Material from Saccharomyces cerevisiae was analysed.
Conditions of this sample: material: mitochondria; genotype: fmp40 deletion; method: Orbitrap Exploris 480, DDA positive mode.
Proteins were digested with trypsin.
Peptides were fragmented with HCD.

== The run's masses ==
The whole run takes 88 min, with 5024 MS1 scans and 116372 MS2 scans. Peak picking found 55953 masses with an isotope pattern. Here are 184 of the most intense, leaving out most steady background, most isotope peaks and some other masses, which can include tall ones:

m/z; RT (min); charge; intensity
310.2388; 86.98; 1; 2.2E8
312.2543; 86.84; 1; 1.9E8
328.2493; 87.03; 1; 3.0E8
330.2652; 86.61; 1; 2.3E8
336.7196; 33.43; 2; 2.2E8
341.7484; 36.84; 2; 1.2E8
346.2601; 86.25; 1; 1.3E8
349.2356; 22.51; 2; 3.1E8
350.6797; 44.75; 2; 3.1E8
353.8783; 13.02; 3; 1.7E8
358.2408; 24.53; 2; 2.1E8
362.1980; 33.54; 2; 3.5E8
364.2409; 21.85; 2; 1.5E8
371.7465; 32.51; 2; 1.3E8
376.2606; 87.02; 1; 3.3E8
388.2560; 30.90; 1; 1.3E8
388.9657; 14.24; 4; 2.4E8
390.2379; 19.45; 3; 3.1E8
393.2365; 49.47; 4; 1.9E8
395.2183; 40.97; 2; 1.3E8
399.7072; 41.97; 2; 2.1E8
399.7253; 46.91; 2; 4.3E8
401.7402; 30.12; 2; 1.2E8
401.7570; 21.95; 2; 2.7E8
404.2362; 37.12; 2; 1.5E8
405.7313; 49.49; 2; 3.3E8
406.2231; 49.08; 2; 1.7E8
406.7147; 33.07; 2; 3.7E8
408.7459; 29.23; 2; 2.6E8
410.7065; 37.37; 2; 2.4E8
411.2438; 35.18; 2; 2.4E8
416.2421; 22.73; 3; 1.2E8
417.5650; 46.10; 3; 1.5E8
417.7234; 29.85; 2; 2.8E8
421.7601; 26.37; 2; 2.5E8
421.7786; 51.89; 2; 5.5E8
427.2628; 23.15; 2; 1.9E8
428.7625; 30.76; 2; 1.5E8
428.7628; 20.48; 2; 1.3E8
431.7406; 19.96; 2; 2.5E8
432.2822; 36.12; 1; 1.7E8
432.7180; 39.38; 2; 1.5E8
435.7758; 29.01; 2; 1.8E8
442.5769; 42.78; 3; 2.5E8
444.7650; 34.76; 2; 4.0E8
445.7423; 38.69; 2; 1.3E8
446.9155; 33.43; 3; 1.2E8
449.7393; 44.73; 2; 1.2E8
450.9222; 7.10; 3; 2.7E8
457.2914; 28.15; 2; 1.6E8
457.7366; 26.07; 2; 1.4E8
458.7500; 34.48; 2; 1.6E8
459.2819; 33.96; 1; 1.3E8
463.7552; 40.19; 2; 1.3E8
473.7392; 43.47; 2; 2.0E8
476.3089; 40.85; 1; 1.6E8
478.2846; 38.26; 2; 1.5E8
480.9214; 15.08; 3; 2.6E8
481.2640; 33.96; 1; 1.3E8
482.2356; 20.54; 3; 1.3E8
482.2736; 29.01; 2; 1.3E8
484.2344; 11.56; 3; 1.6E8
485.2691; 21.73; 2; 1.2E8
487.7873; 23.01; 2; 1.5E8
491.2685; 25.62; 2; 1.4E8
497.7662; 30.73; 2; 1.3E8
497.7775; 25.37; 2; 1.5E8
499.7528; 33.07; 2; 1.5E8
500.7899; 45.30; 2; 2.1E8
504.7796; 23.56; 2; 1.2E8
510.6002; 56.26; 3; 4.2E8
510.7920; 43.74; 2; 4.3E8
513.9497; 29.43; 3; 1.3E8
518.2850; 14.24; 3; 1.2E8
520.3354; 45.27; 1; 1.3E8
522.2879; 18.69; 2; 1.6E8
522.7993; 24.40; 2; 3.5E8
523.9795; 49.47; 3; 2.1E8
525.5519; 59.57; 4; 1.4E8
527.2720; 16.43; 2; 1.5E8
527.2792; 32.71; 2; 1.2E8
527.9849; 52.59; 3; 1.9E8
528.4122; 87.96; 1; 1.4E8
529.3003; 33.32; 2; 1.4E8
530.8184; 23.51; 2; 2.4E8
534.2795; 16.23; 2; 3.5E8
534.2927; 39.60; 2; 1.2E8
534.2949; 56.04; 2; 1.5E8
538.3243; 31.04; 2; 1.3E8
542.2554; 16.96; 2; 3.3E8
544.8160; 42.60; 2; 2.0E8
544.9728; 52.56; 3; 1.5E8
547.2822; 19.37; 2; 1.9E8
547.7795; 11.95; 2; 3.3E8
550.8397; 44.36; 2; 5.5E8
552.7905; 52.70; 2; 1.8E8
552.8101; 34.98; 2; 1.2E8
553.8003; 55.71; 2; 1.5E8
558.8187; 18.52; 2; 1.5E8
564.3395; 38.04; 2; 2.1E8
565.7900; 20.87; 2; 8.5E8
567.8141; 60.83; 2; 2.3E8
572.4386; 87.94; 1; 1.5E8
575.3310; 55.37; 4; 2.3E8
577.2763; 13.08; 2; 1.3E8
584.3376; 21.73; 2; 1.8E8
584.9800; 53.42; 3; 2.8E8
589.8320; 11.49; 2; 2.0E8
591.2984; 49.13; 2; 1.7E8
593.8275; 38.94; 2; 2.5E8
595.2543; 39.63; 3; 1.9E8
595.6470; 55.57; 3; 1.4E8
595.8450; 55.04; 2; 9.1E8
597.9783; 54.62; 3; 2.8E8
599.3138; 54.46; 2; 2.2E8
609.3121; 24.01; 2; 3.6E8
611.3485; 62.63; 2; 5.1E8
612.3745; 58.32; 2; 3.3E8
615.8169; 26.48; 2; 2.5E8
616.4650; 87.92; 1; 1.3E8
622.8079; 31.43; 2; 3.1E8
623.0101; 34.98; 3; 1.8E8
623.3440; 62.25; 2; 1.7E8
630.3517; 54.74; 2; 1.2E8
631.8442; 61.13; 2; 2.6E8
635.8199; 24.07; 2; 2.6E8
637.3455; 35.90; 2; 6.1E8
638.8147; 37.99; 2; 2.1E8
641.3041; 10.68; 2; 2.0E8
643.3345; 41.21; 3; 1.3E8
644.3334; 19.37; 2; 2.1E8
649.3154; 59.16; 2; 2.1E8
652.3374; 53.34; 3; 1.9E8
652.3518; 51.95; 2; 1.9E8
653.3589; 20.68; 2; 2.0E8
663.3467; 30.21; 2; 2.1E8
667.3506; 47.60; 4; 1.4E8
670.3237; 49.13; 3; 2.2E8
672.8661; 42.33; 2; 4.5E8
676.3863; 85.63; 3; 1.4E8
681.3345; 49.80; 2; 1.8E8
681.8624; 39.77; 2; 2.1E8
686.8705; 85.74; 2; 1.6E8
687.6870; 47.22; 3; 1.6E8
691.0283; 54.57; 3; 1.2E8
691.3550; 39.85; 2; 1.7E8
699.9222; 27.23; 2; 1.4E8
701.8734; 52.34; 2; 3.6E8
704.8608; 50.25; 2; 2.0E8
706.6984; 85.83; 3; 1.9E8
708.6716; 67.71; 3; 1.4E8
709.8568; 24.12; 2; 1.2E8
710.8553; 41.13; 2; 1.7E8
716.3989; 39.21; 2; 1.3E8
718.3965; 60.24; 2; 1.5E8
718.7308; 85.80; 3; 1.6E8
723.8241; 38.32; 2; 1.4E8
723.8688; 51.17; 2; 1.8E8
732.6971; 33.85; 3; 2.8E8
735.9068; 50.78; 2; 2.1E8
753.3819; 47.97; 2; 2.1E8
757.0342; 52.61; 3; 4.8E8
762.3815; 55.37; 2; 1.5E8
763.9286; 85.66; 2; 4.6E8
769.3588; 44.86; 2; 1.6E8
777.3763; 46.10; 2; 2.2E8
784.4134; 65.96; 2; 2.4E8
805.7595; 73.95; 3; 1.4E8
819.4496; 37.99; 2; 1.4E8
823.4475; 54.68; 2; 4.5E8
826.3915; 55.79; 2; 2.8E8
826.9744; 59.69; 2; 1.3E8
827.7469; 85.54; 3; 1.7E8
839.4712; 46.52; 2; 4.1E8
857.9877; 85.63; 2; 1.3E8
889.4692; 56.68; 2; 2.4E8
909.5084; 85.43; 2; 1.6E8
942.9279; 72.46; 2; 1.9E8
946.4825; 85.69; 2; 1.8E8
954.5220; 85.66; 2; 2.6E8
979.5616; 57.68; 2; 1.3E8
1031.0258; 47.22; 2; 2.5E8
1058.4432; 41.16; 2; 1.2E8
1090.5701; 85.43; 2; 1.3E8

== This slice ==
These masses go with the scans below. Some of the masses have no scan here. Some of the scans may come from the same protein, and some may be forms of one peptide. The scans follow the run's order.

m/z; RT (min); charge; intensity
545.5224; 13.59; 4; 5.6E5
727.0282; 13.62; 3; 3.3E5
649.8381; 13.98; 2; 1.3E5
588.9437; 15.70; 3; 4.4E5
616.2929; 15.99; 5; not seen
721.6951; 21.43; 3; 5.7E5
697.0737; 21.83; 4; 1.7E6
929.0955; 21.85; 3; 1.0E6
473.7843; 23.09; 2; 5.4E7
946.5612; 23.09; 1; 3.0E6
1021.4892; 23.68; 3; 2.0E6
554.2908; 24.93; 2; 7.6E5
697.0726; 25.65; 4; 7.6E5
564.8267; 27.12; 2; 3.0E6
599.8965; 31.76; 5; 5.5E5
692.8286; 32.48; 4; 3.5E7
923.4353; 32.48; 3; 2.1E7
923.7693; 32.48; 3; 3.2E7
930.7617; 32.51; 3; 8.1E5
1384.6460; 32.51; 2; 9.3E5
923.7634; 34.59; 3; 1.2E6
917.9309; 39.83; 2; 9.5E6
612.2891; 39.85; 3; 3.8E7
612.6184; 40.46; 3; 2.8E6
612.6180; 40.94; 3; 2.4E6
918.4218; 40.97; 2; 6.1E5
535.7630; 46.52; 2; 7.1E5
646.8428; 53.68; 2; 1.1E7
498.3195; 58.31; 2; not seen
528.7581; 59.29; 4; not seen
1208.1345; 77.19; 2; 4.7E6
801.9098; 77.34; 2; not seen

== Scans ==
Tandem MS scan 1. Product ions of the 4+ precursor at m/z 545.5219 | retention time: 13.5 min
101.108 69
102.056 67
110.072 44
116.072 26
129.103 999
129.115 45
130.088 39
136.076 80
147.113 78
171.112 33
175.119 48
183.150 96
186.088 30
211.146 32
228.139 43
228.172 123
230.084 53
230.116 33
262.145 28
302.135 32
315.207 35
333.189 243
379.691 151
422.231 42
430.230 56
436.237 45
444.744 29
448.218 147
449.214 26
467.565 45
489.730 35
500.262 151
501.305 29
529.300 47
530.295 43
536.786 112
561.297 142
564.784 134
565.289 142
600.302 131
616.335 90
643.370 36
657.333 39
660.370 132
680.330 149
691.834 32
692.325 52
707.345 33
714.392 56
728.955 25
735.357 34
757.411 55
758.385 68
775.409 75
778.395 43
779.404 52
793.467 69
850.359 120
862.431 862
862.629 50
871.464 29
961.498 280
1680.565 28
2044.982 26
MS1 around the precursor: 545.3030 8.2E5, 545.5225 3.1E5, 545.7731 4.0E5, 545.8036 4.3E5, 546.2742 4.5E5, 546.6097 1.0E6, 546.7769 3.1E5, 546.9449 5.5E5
Candidates, best first:
1. HRTPHEIQEANSVDM(ox)SALK, probability 0.99
Source protein: Cytochrome b-c1 complex subunit Rieske, mitochondrial (RIP1, P08067)
Annotated peaks: 101.11: imm. K; 102.06: imm. E; 110.07: imm. H; 129.10: y(1)-H2O; 129.12: imm. R; 130.09: y(1)-NH3; 147.11: y(1); 379.69: b(6)++; 436.24: b(7)++; 467.57: b(12)+++; 500.26: b(8)++; 501.31: y(5)-CH4SO; 564.78: b(9)++; 565.29: b(9)++ M+1; 600.30: b(10)++; 616.34: y(6)-CH4SO; 657.33: b(11)++; 680.33: y(6); 691.83: b(12)-H2O++; 692.33: b(12)-NH3++; 758.39: b(6); 779.40: y(7); 871.46: b(7)

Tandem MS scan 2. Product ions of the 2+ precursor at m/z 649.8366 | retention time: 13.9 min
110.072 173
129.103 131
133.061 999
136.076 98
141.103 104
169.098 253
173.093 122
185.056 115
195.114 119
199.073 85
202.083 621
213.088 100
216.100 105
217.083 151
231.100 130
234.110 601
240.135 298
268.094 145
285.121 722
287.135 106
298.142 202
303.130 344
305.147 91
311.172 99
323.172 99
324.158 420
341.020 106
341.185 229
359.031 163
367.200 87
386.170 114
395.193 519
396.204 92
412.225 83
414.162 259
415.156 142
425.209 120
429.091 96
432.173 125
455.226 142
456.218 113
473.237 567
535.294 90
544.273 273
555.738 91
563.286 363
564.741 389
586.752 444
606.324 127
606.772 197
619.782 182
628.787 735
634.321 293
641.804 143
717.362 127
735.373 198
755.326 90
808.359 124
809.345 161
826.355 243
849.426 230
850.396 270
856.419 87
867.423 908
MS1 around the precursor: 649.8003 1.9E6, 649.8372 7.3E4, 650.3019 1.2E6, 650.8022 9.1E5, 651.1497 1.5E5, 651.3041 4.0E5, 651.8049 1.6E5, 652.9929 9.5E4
Candidates, best first: not identified
A peptide near this m/z would explain some peaks: SNTEPPEAPAATN [z=2] - 133.06: y(1); 202.08: b(2); 234.11: y(2); 303.13: b(3); 305.15: y(3); 432.17: b(4); 473.24: y(5); 544.27: y(6); 755.33: b(7); 826.36: b(8); 867.42: y(9)

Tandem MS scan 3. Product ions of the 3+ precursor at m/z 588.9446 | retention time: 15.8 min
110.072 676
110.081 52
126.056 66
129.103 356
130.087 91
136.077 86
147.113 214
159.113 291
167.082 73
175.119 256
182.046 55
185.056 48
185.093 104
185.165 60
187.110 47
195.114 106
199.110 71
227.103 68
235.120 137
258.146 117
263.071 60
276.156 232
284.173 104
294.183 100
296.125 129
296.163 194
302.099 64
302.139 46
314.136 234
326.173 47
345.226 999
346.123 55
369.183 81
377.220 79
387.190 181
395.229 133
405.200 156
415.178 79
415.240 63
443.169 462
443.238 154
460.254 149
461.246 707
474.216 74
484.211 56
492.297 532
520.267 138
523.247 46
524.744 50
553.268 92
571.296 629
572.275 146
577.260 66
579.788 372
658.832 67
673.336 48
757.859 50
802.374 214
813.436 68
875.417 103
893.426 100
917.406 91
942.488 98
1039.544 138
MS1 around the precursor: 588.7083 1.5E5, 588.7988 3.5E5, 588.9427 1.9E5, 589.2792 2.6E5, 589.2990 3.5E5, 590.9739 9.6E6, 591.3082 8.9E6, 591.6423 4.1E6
Candidates, best first:
1. SVDM(ox)SALKDPQTDADR, probability 0.90
Source protein: Cytochrome b-c1 complex subunit Rieske, mitochondrial (RIP1, P08067)
Annotated peaks: 159.11: a(2); 175.12: y(1); 187.11: b(2); 302.14: b(3); 523.25: y(9)++; 577.26: y(5); 579.79: y(10)++; 658.83: y(12)++; 802.37: y(7); 917.41: y(8)

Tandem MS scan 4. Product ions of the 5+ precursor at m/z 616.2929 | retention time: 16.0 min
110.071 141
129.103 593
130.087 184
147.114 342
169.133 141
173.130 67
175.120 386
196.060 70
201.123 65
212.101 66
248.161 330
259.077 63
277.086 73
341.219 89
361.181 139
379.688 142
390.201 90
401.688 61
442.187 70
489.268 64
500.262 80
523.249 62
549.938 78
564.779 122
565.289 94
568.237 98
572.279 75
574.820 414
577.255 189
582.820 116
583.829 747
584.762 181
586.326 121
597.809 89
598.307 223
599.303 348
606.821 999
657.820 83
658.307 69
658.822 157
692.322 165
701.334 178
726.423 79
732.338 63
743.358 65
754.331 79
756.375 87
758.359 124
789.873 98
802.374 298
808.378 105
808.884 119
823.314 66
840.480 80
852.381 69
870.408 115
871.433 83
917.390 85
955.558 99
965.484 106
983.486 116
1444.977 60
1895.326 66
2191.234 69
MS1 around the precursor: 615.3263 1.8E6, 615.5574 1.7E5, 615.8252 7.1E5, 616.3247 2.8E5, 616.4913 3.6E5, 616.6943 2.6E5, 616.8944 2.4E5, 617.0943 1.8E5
Compared with scan 1, this peptide measures about 898.37 Da heavier. Shared peaks include scan 1's b(6)++, b(8)++ and b(9)++.
Candidates, best first:
1. HRTPHEIQEANSVDM(ox)SALKDPQTDADR, probability 0.90
Source protein: Cytochrome b-c1 complex subunit Rieske, mitochondrial (RIP1, P08067)
Annotated peaks: 110.07: imm. H; 175.12: y(1); 361.18: y(3); 379.69: b(6)++; 401.69: y(7)++; 500.26: b(8)++; 523.25: y(9)++; 564.78: b(9)++; 577.26: y(5); 658.82: y(12)++; 692.32: b(12)-NH3++; 732.34: y(13)++; 758.36: b(6); 789.87: y(14)++; 802.37: y(7); 917.39: y(8)

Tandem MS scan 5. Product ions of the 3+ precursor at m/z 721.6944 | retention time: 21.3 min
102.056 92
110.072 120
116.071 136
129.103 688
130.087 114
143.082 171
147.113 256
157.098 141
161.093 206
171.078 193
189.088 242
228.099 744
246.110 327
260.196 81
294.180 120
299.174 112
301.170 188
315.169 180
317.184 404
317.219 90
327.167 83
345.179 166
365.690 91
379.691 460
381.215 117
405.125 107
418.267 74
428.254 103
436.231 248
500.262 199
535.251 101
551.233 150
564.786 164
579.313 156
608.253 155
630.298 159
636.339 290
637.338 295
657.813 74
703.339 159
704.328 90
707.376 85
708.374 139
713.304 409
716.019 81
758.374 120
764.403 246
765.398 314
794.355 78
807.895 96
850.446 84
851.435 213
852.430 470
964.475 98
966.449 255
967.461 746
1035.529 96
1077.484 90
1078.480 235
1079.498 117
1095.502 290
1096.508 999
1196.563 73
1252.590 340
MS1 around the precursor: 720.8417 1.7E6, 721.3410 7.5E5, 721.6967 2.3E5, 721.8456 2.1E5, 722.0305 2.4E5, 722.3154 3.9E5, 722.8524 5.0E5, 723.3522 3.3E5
Against scan 1, the neutral mass is about 16.00 Da lighter. Recurring here: scan 1's b(6), b(6)++, b(7)++, b(8)++, b(9)++ and y(1).
Candidates, best first:
1. HRTPHEIQEANSVDMSALK, probability 0.99
Source protein: Cytochrome b-c1 complex subunit Rieske, mitochondrial (RIP1, P08067)
Annotated peaks: 102.06: imm. E; 110.07: imm. H; 129.10: y(1)-H2O; 130.09: y(1)-NH3; 147.11: y(1); 260.20: y(2); 315.17: b(5)++; 379.69: b(6)++; 418.27: y(4); 436.23: b(7)++; 500.26: b(8)++; 564.79: b(9)++; 716.02: p-NH3+++; 758.37: b(6); 807.90: b(14)++; 850.45: y(8); 964.48: y(9); 1035.53: y(10)

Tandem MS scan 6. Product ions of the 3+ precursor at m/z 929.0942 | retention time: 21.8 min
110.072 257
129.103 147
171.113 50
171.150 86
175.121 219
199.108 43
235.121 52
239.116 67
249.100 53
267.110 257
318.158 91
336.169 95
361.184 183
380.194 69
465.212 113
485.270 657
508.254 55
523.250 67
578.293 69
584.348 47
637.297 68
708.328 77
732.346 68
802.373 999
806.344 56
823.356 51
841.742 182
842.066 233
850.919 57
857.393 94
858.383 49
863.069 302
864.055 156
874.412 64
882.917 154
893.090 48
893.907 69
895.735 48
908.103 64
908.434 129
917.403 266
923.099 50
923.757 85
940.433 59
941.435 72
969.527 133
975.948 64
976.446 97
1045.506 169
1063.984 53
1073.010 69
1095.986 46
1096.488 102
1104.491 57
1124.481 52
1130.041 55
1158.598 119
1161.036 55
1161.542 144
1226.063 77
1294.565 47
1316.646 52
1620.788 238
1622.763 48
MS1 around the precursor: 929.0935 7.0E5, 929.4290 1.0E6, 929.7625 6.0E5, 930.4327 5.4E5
Against scan 4, the neutral mass is about 292.17 Da lighter. Recurring here: that scan's y(1), y(3), y(7), y(8), y(9)++ and y(13)++.
Candidates, best first:
1. TPHEIQEAN(deam)SVDM(ox)SALKDPQTDADR, probability 0.98
Source protein: Cytochrome b-c1 complex subunit Rieske, mitochondrial (RIP1, P08067)
Annotated peaks: 110.07: imm. H; 171.11: a(2); 175.12: y(1); 199.11: b(2); 235.12: int PH; 239.12: int HE-CO; 249.10: int HE-H2O; 267.11: int HE; 318.16: b(3)-H2O; 336.17: b(3); 361.18: y(3); 380.19: int HEI; 465.21: b(4); 508.25: int HEIQ; 523.25: y(9)++; 578.29: b(5); 732.35: y(13)++; 802.37: y(7); 874.41: y(16)-NH3++; 882.92: y(16)++; 917.40: y(8); 923.10: p-H2O+++; 940.43: y(17)++; 975.95: y(18)++; 976.45: y(18)++ M+1; 1045.51: y(9); 1095.99: b(20)-H2O++; 1096.49: b(20)-NH3++; 1104.49: y(20)++; 1158.60: y(10); 1161.04: y(21)++; 1161.54: y(21)++ M+1; 1316.65: y(12)

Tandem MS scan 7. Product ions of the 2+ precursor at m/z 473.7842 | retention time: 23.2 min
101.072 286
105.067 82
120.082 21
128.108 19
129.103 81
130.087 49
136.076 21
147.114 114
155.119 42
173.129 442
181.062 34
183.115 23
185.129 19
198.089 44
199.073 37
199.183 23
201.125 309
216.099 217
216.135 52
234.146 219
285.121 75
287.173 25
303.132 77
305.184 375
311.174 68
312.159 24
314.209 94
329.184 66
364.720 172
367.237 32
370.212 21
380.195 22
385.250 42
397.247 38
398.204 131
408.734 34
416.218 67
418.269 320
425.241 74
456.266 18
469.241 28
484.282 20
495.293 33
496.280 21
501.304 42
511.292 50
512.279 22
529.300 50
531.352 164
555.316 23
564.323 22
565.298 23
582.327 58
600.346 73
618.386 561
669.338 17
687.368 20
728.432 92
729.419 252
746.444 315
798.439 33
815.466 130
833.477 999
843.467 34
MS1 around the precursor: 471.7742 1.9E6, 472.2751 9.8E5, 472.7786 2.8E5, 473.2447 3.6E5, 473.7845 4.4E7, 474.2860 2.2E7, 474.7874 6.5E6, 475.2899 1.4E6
Candidates, best first:
1. ISQSLLASK, probability 0.99
Source protein: Cytochrome b-c1 complex subunit Rieske, mitochondrial (RIP1, P08067)
Annotated peaks: 101.07: imm. Q; 129.10: y(1)-H2O; 130.09: y(1)-NH3; 147.11: y(1); 173.13: a(2); 183.12: b(2)-H2O; 185.13: int LA; 198.09: int SQ-H2O; 201.13: b(2); 216.10: int SQ; 216.14: y(2)-H2O; 234.15: y(2); 285.12: int SQS-H2O; 287.17: y(3)-H2O; 303.13: int SQS; 305.18: y(3); 311.17: b(3)-H2O; 312.16: b(3)-NH3; 314.21: int SLL; 329.18: b(3); 364.72: y(7)-H2O++; 398.20: b(4)-H2O; 416.22: b(4); 418.27: y(4); 501.30: a(5); 511.29: b(5)-H2O; 512.28: b(5)-NH3; 529.30: b(5); 531.35: y(5); 618.39: y(6); 728.43: y(7)-H2O; 729.42: y(7)-NH3; 746.44: y(7); 815.47: y(8)-H2O; 833.48: y(8)

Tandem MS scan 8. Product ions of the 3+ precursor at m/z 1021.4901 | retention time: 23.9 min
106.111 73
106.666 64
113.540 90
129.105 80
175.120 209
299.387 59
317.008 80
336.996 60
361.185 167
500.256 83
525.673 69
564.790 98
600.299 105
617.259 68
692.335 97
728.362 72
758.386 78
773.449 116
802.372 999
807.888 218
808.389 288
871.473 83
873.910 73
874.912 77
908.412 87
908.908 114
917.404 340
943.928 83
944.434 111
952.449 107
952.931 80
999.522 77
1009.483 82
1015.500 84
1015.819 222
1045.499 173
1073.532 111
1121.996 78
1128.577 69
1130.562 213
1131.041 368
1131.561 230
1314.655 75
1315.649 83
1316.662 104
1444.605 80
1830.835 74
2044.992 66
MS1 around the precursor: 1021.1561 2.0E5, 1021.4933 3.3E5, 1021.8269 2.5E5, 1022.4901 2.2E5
Compared with scan 4, this peptide measures about 14.98 Da lighter. Shared peaks include scan 4's b(8)++, b(9)++, y(1), y(3), y(7) and y(8).
Candidates, best first:
1. HRTPHEIQEAN(deam)SVDMSALKDPQTDADR, probability 0.80
2. HRTPHEIQEANSVDMSALKDPQTDADR selected as M+1, probability 0.10
A deamidated peptide is hard to tell from a heavier isotope of the unmodified one.
Source protein: Cytochrome b-c1 complex subunit Rieske, mitochondrial (RIP1, P08067)
Annotated peaks for the first candidate: 175.12: y(1); 361.19: y(3); 500.26: b(8)++; 564.79: b(9)++; 600.30: b(10)++; 692.34: b(12)-H2O++; 758.39: b(6); 802.37: y(7); 808.39: b(14)++; 871.47: b(7); 873.91: b(15)++; 874.91: y(16)++; 908.41: b(16)-H2O++; 908.91: b(16)-NH3++; 917.40: y(8); 943.93: b(17)-H2O++; 944.43: b(17)-NH3++; 952.93: b(17)++; 999.52: b(8); 1009.48: b(18)++; 1015.50: p-H2O+++; 1015.82: p-NH3+++; 1045.50: y(9); 1073.53: b(19)++; 1128.58: b(9); 1131.04: b(20)++; 1316.66: y(12)

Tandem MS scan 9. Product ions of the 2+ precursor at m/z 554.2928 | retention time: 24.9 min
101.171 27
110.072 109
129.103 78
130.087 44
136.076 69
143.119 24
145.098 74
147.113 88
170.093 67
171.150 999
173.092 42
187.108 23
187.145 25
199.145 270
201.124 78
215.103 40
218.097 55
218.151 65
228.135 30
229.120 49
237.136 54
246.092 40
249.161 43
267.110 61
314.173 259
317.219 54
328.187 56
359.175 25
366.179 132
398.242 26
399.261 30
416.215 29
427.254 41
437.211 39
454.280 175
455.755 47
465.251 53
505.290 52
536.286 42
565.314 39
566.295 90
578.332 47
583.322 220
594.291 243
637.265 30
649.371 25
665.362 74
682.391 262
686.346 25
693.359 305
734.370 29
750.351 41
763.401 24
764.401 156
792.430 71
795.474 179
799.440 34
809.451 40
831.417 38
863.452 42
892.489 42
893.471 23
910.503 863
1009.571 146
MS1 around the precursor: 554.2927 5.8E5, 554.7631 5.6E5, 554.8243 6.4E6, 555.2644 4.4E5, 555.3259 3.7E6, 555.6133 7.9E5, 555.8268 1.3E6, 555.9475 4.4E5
Candidates, best first:
1. TATADVLAM(ox)AK, probability 0.45
Source protein: Cytochrome b-c1 complex subunit Rieske, mitochondrial (RIP1, P08067), if the peptide is right
Annotated peaks: 129.10: y(1)-H2O; 130.09: y(1)-NH3; 145.10: a(2); 147.11: y(1); 173.09: b(2); 201.12: y(2)-NH3; 218.15: y(2); 763.40: y(7)

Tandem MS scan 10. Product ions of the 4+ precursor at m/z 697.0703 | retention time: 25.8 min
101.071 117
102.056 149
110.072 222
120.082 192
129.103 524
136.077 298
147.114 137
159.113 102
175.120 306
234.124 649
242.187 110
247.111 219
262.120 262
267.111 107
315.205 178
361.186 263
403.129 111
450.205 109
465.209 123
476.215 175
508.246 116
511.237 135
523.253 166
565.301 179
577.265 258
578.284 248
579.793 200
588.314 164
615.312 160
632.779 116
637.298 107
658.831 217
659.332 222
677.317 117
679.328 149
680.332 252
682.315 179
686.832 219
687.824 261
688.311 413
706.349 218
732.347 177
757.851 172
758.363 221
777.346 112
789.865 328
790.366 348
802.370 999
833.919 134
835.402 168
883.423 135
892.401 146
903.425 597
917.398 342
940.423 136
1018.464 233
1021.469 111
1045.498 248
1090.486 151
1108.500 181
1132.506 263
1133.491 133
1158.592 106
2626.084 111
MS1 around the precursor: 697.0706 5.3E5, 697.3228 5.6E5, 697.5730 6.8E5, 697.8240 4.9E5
Same neutral mass as scan 6, at another charge, but 4 min later. The peaks in common include scan 6's y(3), y(7), y(8), y(9), y(9)++, y(10), y(13)++ and y(17)++.
Candidates, best first:
1. TPHEIQEAN(deam)SVDM(ox)SALKDPQTDADR, probability 0.99
Source protein: Cytochrome b-c1 complex subunit Rieske, mitochondrial (RIP1, P08067)
Annotated peaks: 101.07: imm. Q; 102.06: imm. E; 110.07: imm. H; 175.12: y(1); 242.19: int LK; 267.11: int HE; 361.19: y(3); 450.21: y(8)-H2O++; 465.21: b(4); 476.22: y(4); 511.24: b(9)++; 523.25: y(9)++; 577.27: y(5); 578.28: b(5); 579.79: y(10)++; 615.31: y(11)++; 658.83: y(12)++; 659.33: y(12)++ M+1; 706.35: b(6); 732.35: y(13)++; 789.87: y(14)++; 790.37: y(14)++ M+1; 802.37: y(7); 835.40: b(7); 917.40: y(8); 940.42: y(17)++; 1021.47: b(9); 1045.50: y(9); 1090.49: b(10)-H2O; 1108.50: b(10); 1158.59: y(10)

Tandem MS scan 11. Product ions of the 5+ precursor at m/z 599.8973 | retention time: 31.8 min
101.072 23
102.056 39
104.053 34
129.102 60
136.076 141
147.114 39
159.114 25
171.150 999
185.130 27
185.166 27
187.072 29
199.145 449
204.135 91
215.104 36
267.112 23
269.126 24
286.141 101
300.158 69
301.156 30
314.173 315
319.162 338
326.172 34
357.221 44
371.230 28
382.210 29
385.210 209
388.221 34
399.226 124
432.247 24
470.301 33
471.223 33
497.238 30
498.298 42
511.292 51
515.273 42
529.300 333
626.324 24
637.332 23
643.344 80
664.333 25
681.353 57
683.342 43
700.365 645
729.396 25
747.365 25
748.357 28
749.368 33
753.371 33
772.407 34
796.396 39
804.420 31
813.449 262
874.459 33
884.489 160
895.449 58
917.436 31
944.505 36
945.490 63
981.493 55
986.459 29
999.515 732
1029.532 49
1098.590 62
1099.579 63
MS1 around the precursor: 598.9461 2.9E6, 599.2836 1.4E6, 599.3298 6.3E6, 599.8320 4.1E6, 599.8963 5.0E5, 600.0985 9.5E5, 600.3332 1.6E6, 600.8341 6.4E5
Candidates, best first:
1. TPHEIQEANSVDMSALKDPQTDADRVK, probability 0.60
Source protein: Cytochrome b-c1 complex subunit Rieske, mitochondrial (RIP1, P08067), if the peptide is right
Annotated peaks: 101.07: imm. Q; 102.06: imm. E; 104.05: imm. M; 129.10: y(1)-H2O; 147.11: y(1); 515.27: y(9)++; 772.41: y(14)++; 804.42: y(7); 895.45: y(16)++; 917.44: b(25)+++; 1029.53: y(9)

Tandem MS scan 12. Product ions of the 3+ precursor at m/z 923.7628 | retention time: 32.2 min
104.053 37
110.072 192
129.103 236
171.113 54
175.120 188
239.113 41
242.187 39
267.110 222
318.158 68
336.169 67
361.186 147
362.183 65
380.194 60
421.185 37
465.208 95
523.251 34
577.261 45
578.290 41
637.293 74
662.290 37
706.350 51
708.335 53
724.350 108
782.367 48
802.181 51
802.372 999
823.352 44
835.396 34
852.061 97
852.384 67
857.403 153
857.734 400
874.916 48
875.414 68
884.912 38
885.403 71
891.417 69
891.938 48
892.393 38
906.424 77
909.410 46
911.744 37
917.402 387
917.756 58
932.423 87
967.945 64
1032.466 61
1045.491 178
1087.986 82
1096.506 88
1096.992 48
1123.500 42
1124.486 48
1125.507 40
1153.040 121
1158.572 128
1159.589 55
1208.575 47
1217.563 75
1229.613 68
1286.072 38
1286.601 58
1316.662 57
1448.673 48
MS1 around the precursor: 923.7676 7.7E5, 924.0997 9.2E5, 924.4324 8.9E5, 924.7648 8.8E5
Compared with scan 10, the neutral mass is about 15.99 Da lighter. Recurring here: scan 10's y(1), y(3), y(5), y(7), y(8), y(9), y(9)++ and y(10). Shifted by that mass, divided by the ion's charge: that scan's y(13)++ to 724.35, y(17)++ to 932.42.
Candidates, best first:
1. TPHEIQEAN(deam)SVDMSALKDPQTDADR, probability 0.90
Source protein: Cytochrome b-c1 complex subunit Rieske, mitochondrial (RIP1, P08067)
Annotated peaks: 104.05: imm. M; 110.07: imm. H; 171.11: a(2); 175.12: y(1); 239.11: int HE-CO; 242.19: int LK; 267.11: int HE; 318.16: b(3)-H2O; 336.17: b(3); 361.19: y(3); 362.18: int HEI-H2O; 380.19: int HEI; 465.21: b(4); 523.25: y(9)++; 577.26: y(5); 578.29: b(5); 706.35: b(6); 724.35: y(13)++; 802.37: y(7); 835.40: b(7); 857.73: y(23)+++; 874.92: y(16)++; 875.41: y(16)++ M+1; 906.42: b(8); 917.40: y(8); 917.76: p-H2O+++; 932.42: y(17)++; 967.95: y(18)++; 1032.47: y(19)++; 1045.49: y(9); 1087.99: b(20)-H2O++; 1096.51: y(20)++; 1096.99: b(20)++; 1153.04: y(21)++; 1158.57: y(10); 1217.56: y(22)++; 1229.61: y(11); 1286.07: y(23)++; 1316.66: y(12)

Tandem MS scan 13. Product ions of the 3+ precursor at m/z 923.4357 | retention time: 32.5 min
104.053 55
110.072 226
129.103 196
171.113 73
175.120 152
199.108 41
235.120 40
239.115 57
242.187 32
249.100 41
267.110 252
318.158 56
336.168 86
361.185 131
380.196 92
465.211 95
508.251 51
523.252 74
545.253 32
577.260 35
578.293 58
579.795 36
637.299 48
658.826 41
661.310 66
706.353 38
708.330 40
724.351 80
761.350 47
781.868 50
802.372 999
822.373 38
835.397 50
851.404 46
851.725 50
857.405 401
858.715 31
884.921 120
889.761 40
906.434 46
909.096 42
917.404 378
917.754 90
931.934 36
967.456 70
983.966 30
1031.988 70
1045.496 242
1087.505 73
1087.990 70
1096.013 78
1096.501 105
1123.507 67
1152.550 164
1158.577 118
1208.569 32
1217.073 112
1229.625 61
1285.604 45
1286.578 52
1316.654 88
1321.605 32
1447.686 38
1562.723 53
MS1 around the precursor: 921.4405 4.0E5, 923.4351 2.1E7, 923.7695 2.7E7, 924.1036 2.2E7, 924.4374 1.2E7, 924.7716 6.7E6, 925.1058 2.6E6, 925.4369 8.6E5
Compared with scan 12, the neutral mass is about 0.98 Da lighter. Recurring here: scan 12's y(7), y(8), y(9), y(9)++, y(10), y(11), y(12) and y(13)++. Shifted by that mass, divided by the ion's charge: that scan's y(17)++ to 931.93, y(18)++ to 967.46, y(19)++ to 1031.99, y(20)++ to 1096.01, y(21)++ to 1152.55.
Candidates, best first:
1. TPHEIQEANSVDMSALKDPQTDADR, probability 0.99
Source protein: Cytochrome b-c1 complex subunit Rieske, mitochondrial (RIP1, P08067)
Annotated peaks: 104.05: imm. M; 110.07: imm. H; 171.11: a(2); 175.12: y(1); 199.11: b(2); 235.12: int PH; 239.12: int HE-CO; 242.19: int LK; 249.10: int HE-H2O; 267.11: int HE; 318.16: b(3)-H2O; 336.17: b(3); 361.19: y(3); 380.20: int HEI; 465.21: b(4); 508.25: int HEIQ; 523.25: y(9)++; 545.25: b(10)-H2O++; 577.26: y(5); 578.29: b(5); 579.80: y(10)++; 658.83: y(12)++; 661.31: b(12)++; 706.35: b(6); 724.35: y(13)++; 761.35: b(14)-H2O++; 781.87: y(14)++; 802.37: y(7); 835.40: b(7); 857.41: y(23)+++; 906.43: b(8); 917.40: y(8); 917.75: p-NH3+++; 931.93: y(17)++; 967.46: y(18)++; 983.97: b(18)++; 1031.99: y(19)++; 1045.50: y(9); 1087.51: b(20)-H2O++; 1096.01: y(20)++; 1152.55: y(21)++; 1158.58: y(10); 1208.57: y(22)-NH3++; 1217.07: y(22)++; 1229.63: y(11); 1285.60: y(23)++; 1316.65: y(12); 1321.61: b(12); 1447.69: y(13); 1562.72: y(14)

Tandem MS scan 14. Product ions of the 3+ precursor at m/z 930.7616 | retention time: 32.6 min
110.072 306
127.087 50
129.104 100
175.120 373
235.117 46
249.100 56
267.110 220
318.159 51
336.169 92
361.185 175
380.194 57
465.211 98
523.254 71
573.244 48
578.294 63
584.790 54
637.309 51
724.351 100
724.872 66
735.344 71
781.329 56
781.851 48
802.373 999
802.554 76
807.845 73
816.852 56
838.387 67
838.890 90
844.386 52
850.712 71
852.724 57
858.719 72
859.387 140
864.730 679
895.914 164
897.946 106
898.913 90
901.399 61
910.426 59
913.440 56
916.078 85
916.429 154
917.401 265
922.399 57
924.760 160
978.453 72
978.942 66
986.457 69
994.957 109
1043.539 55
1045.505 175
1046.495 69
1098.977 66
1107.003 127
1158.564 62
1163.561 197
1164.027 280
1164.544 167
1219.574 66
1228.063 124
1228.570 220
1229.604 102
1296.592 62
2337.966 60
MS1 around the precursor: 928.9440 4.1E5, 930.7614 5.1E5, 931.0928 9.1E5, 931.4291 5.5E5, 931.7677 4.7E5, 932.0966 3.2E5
Compared with scan 13, the neutral mass is about 21.98 Da heavier. Shared peaks include scan 13's y(7), y(8), y(9), y(9)++, y(10), y(11), y(13)++ and y(14)++. Shifted by that mass, divided by the ion's charge: scan 13's b(18)++ to 994.96, y(20)++ to 1107.00, y(22)++ to 1228.06, y(23)++ to 1296.59, y(23)+++ to 864.73.
Candidates, best first:
1. TPHEIQEANSVDMSALKDPQTDADR, carrying a sodium ion in place of a proton (+21.982 Da) at an undetermined site, probability 0.90
Source protein: Cytochrome b-c1 complex subunit Rieske, mitochondrial (RIP1, P08067)
Annotated peaks: 110.07: imm. H; 175.12: y(1); 249.10: int HE-H2O; 267.11: int HE; 318.16: b(3)-H2O; 336.17: b(3); 361.19: y(3); 380.19: int HEI; 465.21: b(4); 523.25: y(9)++; 578.29: b(5); 724.35: y(13)++; 781.33: b(14)++; 781.85: y(14)++; 802.37: y(7); 807.85: b(15)-H2O++; 816.85: b(15)++; 864.73: y(23)+++; 917.40: y(8); 924.76: p-H2O+++; 986.46: b(18)-NH3++; 994.96: b(18)++; 1045.51: y(9); 1107.00: y(20)++; 1158.56: y(10); 1228.06: y(22)++; 1228.57: b(11); 1229.60: y(11); 1296.59: y(23)++

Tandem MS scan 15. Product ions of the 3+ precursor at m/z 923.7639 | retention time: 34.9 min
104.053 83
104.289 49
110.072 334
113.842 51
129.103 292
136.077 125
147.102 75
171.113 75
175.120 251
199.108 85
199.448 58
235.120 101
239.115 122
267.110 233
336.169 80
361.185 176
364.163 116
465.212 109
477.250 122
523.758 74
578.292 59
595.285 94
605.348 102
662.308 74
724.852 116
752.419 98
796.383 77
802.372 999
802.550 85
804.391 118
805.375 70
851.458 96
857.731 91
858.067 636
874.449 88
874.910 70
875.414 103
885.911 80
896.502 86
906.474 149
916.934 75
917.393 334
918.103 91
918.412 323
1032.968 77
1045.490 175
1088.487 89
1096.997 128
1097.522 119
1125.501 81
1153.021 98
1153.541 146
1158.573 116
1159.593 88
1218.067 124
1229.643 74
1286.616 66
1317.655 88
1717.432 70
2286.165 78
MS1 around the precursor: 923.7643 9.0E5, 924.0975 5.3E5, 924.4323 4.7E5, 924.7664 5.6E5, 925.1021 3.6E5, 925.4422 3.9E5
Same precursor as scan 12, but 3 min later. The peaks in common include that scan's y(3), y(7), y(8), y(9), y(10), y(16)++, y(21)++ and y(23)+++.
Candidates, best first:
1. TPHEIQEAN(deam)SVDMSALKDPQTDADR, probability 0.95
2. TPHEIQ(deam)EANSVDMSALKDPQTDADR, probability 0.05
The site of the modification is ambiguous.
Source protein: Cytochrome b-c1 complex subunit Rieske, mitochondrial (RIP1, P08067)
Annotated peaks for the first candidate: 104.05: imm. M; 110.07: imm. H; 171.11: a(2); 175.12: y(1); 199.11: b(2); 235.12: int PH; 239.12: int HE-CO; 267.11: int HE; 336.17: b(3); 361.19: y(3); 364.16: int PHE; 465.21: b(4); 578.29: b(5); 595.29: b(11)-H2O++; 802.37: y(7); 857.73: y(23)+++; 874.91: y(16)++; 875.41: y(16)++ M+1; 917.39: y(8); 918.41: b(17)-NH3++; 1032.97: b(19)++; 1045.49: y(9); 1088.49: b(20)-NH3++; 1097.00: b(20)++; 1153.02: y(21)++; 1158.57: y(10)

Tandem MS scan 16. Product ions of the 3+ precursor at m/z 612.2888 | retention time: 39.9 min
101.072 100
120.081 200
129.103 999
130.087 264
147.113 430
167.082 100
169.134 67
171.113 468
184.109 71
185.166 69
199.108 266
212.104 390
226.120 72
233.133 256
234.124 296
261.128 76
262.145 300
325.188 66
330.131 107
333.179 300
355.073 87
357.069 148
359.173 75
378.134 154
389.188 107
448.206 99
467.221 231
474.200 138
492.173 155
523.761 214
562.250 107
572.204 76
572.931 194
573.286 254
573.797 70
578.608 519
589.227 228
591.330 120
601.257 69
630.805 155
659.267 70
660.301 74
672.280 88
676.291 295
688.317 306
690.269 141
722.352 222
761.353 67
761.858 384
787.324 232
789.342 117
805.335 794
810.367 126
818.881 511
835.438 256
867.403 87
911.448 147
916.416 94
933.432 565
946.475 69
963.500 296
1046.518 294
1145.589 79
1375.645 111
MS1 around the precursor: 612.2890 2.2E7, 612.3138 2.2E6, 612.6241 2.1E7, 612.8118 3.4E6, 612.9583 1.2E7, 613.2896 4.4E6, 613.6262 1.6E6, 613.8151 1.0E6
Candidates, best first:
1. TPNFDDVLKENNDADK, probability 0.99
Source protein: Cytochrome b-c1 complex subunit Rieske, mitochondrial (RIP1, P08067)
Annotated peaks: 120.08: imm. F; 129.10: y(1)-H2O; 130.09: y(1)-NH3; 147.11: y(1); 171.11: a(2); 184.11: int PN-CO; 199.11: b(2); 212.10: int PN; 262.15: y(2); 330.13: y(6)-NH3++; 333.18: y(3); 359.17: int PNF; 378.13: int FDD; 448.21: y(4); 467.22: y(8)++; 474.20: int PNFD; 492.17: int NFDD; 523.76: y(9)++; 562.25: y(5); 573.29: y(10)++; 578.61: y(15)+++; 589.23: int PNFDD; 630.81: y(11)++; 659.27: y(6)-NH3; 676.29: y(6); 688.32: y(12)++; 690.27: b(6); 761.35: a(7); 761.86: y(13)++; 787.32: y(7)-H2O; 789.34: b(7); 805.34: y(7); 810.37: y(14)-NH3++; 818.88: y(14)++; 867.40: y(15)++; 916.42: y(8)-NH3; 933.43: y(8); 1046.52: y(9); 1145.59: y(10); 1375.65: y(12)
Looks chimeric with: M(ox)LQLMSETVR [z=2] - 261.13: b(2); 389.19: b(3); 722.35: y(6); 835.44: y(7); 963.50: y(8)

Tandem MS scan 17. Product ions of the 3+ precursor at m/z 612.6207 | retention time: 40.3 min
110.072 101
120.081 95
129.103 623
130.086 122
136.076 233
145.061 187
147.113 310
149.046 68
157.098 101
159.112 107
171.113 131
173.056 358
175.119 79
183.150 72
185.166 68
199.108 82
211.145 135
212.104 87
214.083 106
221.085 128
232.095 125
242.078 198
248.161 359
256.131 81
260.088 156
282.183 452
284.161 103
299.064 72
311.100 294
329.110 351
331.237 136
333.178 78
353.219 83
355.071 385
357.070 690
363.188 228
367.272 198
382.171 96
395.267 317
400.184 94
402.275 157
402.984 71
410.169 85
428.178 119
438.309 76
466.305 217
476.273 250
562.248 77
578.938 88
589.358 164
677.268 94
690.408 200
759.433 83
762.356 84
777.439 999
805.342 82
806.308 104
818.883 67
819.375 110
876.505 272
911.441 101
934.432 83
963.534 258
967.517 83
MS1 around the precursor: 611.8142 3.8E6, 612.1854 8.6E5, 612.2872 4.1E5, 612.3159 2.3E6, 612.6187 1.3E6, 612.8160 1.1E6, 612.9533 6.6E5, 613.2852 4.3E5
Against scan 16, the neutral mass is about 1.00 Da heavier. The peaks in common include scan 16's b(2), y(1), y(3) and y(5). Shifted by that mass, divided by the ion's charge: scan 16's y(13)++ to 762.36, y(14)++ to 819.38, y(15)+++ to 578.94.
Candidates, best first:
1. TPNFDDVLKEN(deam)NDADK, probability 0.65
2. TPNFDDVLKENNDADK selected as M+1, probability 0.10
A deamidated peptide is hard to tell from a heavier isotope of the unmodified one.
Source protein: Cytochrome b-c1 complex subunit Rieske, mitochondrial (RIP1, P08067), if the peptide is right
Annotated peaks for the first candidate: 120.08: imm. F; 129.10: y(1)-H2O; 130.09: y(1)-NH3; 147.11: y(1); 171.11: a(2); 199.11: b(2); 333.18: y(3); 562.25: y(5); 578.94: y(15)+++; 677.27: y(6); 762.36: y(13)++; 806.31: y(7); 819.38: y(14)++

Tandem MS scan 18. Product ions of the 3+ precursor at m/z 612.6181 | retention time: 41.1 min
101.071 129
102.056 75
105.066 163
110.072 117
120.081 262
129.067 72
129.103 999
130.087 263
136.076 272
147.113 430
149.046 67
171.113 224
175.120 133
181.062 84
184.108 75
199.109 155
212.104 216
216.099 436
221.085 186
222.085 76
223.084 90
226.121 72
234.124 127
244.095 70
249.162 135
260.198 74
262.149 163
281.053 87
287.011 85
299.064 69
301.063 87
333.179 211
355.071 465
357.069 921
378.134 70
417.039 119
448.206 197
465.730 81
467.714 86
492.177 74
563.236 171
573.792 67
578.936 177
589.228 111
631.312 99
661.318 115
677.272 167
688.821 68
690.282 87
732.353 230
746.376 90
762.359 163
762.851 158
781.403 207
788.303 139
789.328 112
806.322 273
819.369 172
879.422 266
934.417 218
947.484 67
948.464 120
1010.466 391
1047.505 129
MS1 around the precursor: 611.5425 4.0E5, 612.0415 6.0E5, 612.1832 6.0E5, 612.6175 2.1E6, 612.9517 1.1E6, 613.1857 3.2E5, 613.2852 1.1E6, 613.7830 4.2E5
Compared with scan 16, this peptide measures about 0.99 Da heavier. Shared peaks include scan 16's b(2), b(6), y(1), y(3) and y(4). Moved by the same mass, divided by the ion's charge: scan 16's y(5) to 563.24, y(6) to 677.27, y(7) to 806.32, y(8) to 934.42, y(8)++ to 467.71.
Candidates, best first:
1. TPNFDDVLKENN(deam)DADK, probability 0.95
Source protein: Cytochrome b-c1 complex subunit Rieske, mitochondrial (RIP1, P08067)
Annotated peaks: 102.06: imm. E; 120.08: imm. F; 129.10: y(1)-H2O; 130.09: y(1)-NH3; 147.11: y(1); 171.11: a(2); 199.11: b(2); 333.18: y(3); 378.13: int FDD; 448.21: y(4); 467.71: y(8)++; 492.18: int NFDD; 563.24: y(5); 573.79: y(10)++; 578.94: y(15)+++; 589.23: int PNFDD; 631.31: y(11)++; 677.27: y(6); 688.82: y(12)++; 690.28: b(6); 762.36: y(13)++; 788.30: y(7)-H2O; 806.32: y(7); 819.37: y(14)++; 934.42: y(8); 1047.51: y(9)

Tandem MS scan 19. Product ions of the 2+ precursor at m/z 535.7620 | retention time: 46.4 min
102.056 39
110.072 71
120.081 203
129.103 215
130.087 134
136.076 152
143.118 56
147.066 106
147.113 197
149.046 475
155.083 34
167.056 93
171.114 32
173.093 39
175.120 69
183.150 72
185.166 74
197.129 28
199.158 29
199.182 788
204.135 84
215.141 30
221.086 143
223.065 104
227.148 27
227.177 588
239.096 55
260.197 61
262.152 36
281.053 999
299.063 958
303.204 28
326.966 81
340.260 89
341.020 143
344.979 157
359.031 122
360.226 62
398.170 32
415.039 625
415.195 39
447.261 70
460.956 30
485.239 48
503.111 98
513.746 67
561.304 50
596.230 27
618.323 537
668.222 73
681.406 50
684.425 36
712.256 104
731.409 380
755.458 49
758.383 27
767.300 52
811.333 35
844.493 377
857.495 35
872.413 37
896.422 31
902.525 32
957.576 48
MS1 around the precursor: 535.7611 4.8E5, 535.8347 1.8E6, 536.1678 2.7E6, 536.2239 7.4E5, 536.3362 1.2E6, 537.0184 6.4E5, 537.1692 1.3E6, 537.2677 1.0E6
Candidates, best first:
1. TPNFDDVLK and a sodium ion in place of a proton (+21.982 Da), position not fixed by the fragments, probability 0.40
Source protein: Cytochrome b-c1 complex subunit Rieske, mitochondrial (RIP1, P08067), if the peptide is right
Annotated peaks: 120.08: imm. F; 129.10: y(1)-H2O; 130.09: y(1)-NH3; 147.11: y(1); 171.11: a(2); 260.20: y(2); 485.24: y(8)++; 712.26: b(6); 758.38: y(6); 811.33: b(7); 872.41: y(7)

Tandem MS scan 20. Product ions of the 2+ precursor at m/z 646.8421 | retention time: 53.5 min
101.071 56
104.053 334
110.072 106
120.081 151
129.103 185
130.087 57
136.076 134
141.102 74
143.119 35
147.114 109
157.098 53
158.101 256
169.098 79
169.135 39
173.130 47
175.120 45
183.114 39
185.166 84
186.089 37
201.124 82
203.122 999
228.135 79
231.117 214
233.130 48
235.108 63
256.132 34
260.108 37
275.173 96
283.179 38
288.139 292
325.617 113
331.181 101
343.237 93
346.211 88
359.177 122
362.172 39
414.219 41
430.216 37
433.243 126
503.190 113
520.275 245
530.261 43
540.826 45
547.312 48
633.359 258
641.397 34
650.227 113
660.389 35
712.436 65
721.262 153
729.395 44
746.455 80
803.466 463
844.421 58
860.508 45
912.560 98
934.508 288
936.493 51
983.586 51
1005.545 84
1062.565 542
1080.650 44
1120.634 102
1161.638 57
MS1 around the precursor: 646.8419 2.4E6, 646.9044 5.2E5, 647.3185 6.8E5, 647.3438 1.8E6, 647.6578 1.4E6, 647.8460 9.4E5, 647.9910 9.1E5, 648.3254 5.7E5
Candidates, best first:
1. MVGAMGLLSSAGAK, probability 0.99
Source protein: Cytochrome b-c1 complex subunit Rieske, mitochondrial (RIP1, P08067)
Annotated peaks: 104.05: imm. M; 129.10: y(1)-H2O; 130.09: y(1)-NH3; 147.11: y(1); 157.10: int VG; 201.12: y(2)-NH3; 203.12: a(2); 228.14: int VGA; 231.12: b(2); 260.11: int GAM; 275.17: y(3); 288.14: b(3); 331.18: a(4); 346.21: y(4); 359.18: b(4); 433.24: y(5); 520.28: y(6); 633.36: y(7); 803.47: y(9); 934.51: y(10); 1005.55: y(11); 1062.57: y(12); 1161.64: y(13)

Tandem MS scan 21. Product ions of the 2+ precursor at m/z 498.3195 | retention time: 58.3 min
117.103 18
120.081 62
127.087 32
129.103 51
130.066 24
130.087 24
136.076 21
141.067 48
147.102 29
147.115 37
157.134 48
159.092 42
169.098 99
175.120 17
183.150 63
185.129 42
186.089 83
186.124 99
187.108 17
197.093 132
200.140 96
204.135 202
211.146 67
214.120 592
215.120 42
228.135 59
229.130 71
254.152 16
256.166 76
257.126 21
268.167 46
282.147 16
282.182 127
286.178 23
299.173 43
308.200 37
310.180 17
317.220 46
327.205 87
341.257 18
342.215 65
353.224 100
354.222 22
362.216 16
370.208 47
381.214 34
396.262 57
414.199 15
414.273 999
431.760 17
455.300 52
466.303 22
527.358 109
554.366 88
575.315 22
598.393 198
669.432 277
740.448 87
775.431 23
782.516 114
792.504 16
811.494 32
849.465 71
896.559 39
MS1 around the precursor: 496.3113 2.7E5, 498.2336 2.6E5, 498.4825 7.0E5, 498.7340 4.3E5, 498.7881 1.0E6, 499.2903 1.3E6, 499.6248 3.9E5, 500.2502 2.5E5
Candidates, best first:
1. VNLAAIPLGK, probability 0.99
Source protein: Cytochrome b-c1 complex subunit Rieske, mitochondrial (RIP1, P08067)
Annotated peaks: 129.10: y(1)-H2O; 130.09: y(1)-NH3; 147.12: y(1); 157.13: int LA-CO; 183.15: int IP-CO; 185.13: int LA; 186.12: a(2); 187.11: y(2)-NH3; 197.09: b(2)-NH3; 200.14: int NL-CO; 204.14: y(2); 211.15: int IP; 214.12: b(2); 215.12: b(2) M+1; 228.14: int NL; 256.17: int LAA; 268.17: int PLG; 282.18: int AIP; 299.17: int NLA; 310.18: b(3)-NH3; 317.22: y(3); 327.21: b(3); 370.21: int NLAA; 381.21: b(4)-NH3; 396.26: y(4)-H2O; 414.27: y(4); 527.36: y(5); 598.39: y(6); 669.43: y(7); 782.52: y(8); 792.50: b(8); 896.56: y(9)

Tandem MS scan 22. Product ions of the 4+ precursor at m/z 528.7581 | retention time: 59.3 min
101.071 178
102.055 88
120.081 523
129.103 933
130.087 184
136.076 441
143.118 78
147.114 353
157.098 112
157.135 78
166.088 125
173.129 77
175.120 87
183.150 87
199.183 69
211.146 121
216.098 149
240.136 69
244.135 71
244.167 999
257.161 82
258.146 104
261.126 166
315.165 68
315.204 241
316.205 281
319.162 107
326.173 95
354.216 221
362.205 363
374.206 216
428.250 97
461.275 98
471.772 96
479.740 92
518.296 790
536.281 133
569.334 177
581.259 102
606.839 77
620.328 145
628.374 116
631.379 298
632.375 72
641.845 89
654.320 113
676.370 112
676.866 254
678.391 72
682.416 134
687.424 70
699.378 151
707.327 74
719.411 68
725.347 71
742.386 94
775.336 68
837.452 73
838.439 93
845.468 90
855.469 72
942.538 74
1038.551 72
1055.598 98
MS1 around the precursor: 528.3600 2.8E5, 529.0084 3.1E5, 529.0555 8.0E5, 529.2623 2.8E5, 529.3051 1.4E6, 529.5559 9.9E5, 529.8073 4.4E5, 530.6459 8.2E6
Candidates, best first:
1. KGPAPLNLEIPAYEFDGDK + a calcium ion in place of two protons (+37.947 Da) (site open), probability 0.40
Source protein: Cytochrome b-c1 complex subunit Rieske, mitochondrial (RIP1, P08067), if the peptide is right
Annotated peaks: 102.06: imm. E; 120.08: imm. F; 129.10: y(1)-H2O; 130.09: y(1)-NH3; 136.08: imm. Y; 147.11: y(1); 319.16: y(3); 354.22: b(4); 479.74: b(9)++; 536.28: b(10)++; 581.26: y(5); 620.33: b(12)++; 678.39: b(7)

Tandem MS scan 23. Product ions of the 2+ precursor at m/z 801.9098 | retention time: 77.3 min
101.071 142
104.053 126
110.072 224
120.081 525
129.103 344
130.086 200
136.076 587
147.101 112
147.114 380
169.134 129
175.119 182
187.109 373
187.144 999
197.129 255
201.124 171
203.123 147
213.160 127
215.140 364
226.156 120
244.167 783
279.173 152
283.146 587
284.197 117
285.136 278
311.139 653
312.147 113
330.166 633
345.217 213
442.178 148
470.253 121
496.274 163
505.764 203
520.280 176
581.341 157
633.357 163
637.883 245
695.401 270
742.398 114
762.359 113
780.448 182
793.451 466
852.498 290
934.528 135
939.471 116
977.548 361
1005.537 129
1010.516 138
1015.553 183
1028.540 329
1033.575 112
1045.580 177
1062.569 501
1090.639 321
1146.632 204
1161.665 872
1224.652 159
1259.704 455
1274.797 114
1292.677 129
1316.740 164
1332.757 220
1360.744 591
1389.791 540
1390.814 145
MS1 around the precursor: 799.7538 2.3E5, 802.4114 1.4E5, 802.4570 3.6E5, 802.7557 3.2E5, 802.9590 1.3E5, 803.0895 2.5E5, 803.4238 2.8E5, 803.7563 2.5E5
Compared with scan 20, this peptide measures about 310.14 Da heavier. Shared peaks include that scan's y(1), y(6), y(7), y(11) and y(12).
Candidates, best first:
1. YFMVGAMGLLSSAGAK, probability 0.90
Source protein: Cytochrome b-c1 complex subunit Rieske, mitochondrial (RIP1, P08067)
Annotated peaks: 104.05: imm. M; 120.08: imm. F; 129.10: y(1)-H2O; 130.09: y(1)-NH3; 136.08: imm. Y; 147.11: y(1); 201.12: y(2)-NH3; 283.15: a(2); 284.20: int GLL; 311.14: b(2); 442.18: b(3); 520.28: y(6); 633.36: y(7); 1005.54: y(11); 1062.57: y(12); 1292.68: y(14)

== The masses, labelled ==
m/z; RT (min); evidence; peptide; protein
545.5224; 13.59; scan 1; HRTPHEIQEANSVDM(ox)SALK; RIP1
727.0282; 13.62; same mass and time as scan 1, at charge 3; HRTPHEIQEANSVDM(ox)SALK; RIP1
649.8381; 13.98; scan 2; unassigned; -
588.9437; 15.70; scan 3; SVDM(ox)SALKDPQTDADR; RIP1
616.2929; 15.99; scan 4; HRTPHEIQEANSVDM(ox)SALKDPQTDADR; RIP1
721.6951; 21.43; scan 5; HRTPHEIQEANSVDMSALK; RIP1
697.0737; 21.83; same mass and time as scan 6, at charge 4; TPHEIQEAN(deam)SVDM(ox)SALKDPQTDADR; RIP1
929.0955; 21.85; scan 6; TPHEIQEAN(deam)SVDM(ox)SALKDPQTDADR; RIP1
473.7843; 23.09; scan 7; ISQSLLASK; RIP1
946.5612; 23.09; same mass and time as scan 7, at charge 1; ISQSLLASK; RIP1
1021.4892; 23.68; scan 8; HRTPHEIQEAN(deam)SVDMSALKDPQTDADR (uncertain); RIP1
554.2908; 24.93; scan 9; TATADVLAM(ox)AK (only a guess); RIP1, if the peptide is right
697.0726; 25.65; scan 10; TPHEIQEAN(deam)SVDM(ox)SALKDPQTDADR; RIP1
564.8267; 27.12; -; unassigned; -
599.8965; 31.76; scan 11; TPHEIQEANSVDMSALKDPQTDADRVK (uncertain); RIP1, if the peptide is right
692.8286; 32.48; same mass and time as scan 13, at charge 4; TPHEIQEANSVDMSALKDPQTDADR; RIP1
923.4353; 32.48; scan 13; TPHEIQEANSVDMSALKDPQTDADR; RIP1
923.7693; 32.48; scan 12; TPHEIQEAN(deam)SVDMSALKDPQTDADR; RIP1
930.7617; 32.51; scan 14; TPHEIQEANSVDMSALKDPQTDADR with a sodium ion in place of a proton (+21.982 Da) (unlocalised); RIP1
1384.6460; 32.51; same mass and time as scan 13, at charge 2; TPHEIQEANSVDMSALKDPQTDADR; RIP1
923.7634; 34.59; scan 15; TPHEIQEAN(deam)SVDMSALKDPQTDADR (site uncertain); RIP1
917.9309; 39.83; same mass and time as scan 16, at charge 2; TPNFDDVLKENNDADK; RIP1
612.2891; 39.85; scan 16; TPNFDDVLKENNDADK; RIP1
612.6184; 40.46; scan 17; TPNFDDVLKEN(deam)NDADK (uncertain); RIP1, if the peptide is right
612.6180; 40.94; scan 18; TPNFDDVLKENN(deam)DADK; RIP1
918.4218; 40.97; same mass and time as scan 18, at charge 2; TPNFDDVLKENN(deam)DADK; RIP1
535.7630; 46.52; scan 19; TPNFDDVLK with a sodium ion in place of a proton (+21.982 Da); the site is not settled (only a guess); RIP1, if the peptide is right
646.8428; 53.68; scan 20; MVGAMGLLSSAGAK; RIP1
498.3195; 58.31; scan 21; VNLAAIPLGK; RIP1
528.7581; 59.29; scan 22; KGPAPLNLEIPAYEFDGDK plus a calcium ion in place of two protons (+37.947 Da), site not determined (only a guess); RIP1, if the peptide is right
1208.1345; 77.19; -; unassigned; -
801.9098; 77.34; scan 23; YFMVGAMGLLSSAGAK; RIP1

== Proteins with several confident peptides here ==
- Scans 1, 3, 4, 5, 6, 7, 8, 10, 12, 13, 14, 15, 16, 18, 20, 21 and 23: 9 peptides of Cytochrome b-c1 complex subunit Rieske, mitochondrial (RIP1, P08067). These scans cover residues 23-31, 36-51, 57-72, 96-105 and 120-146 of its 215 residues. Scans 9, 11, 17, 19 and 22 may belong here too.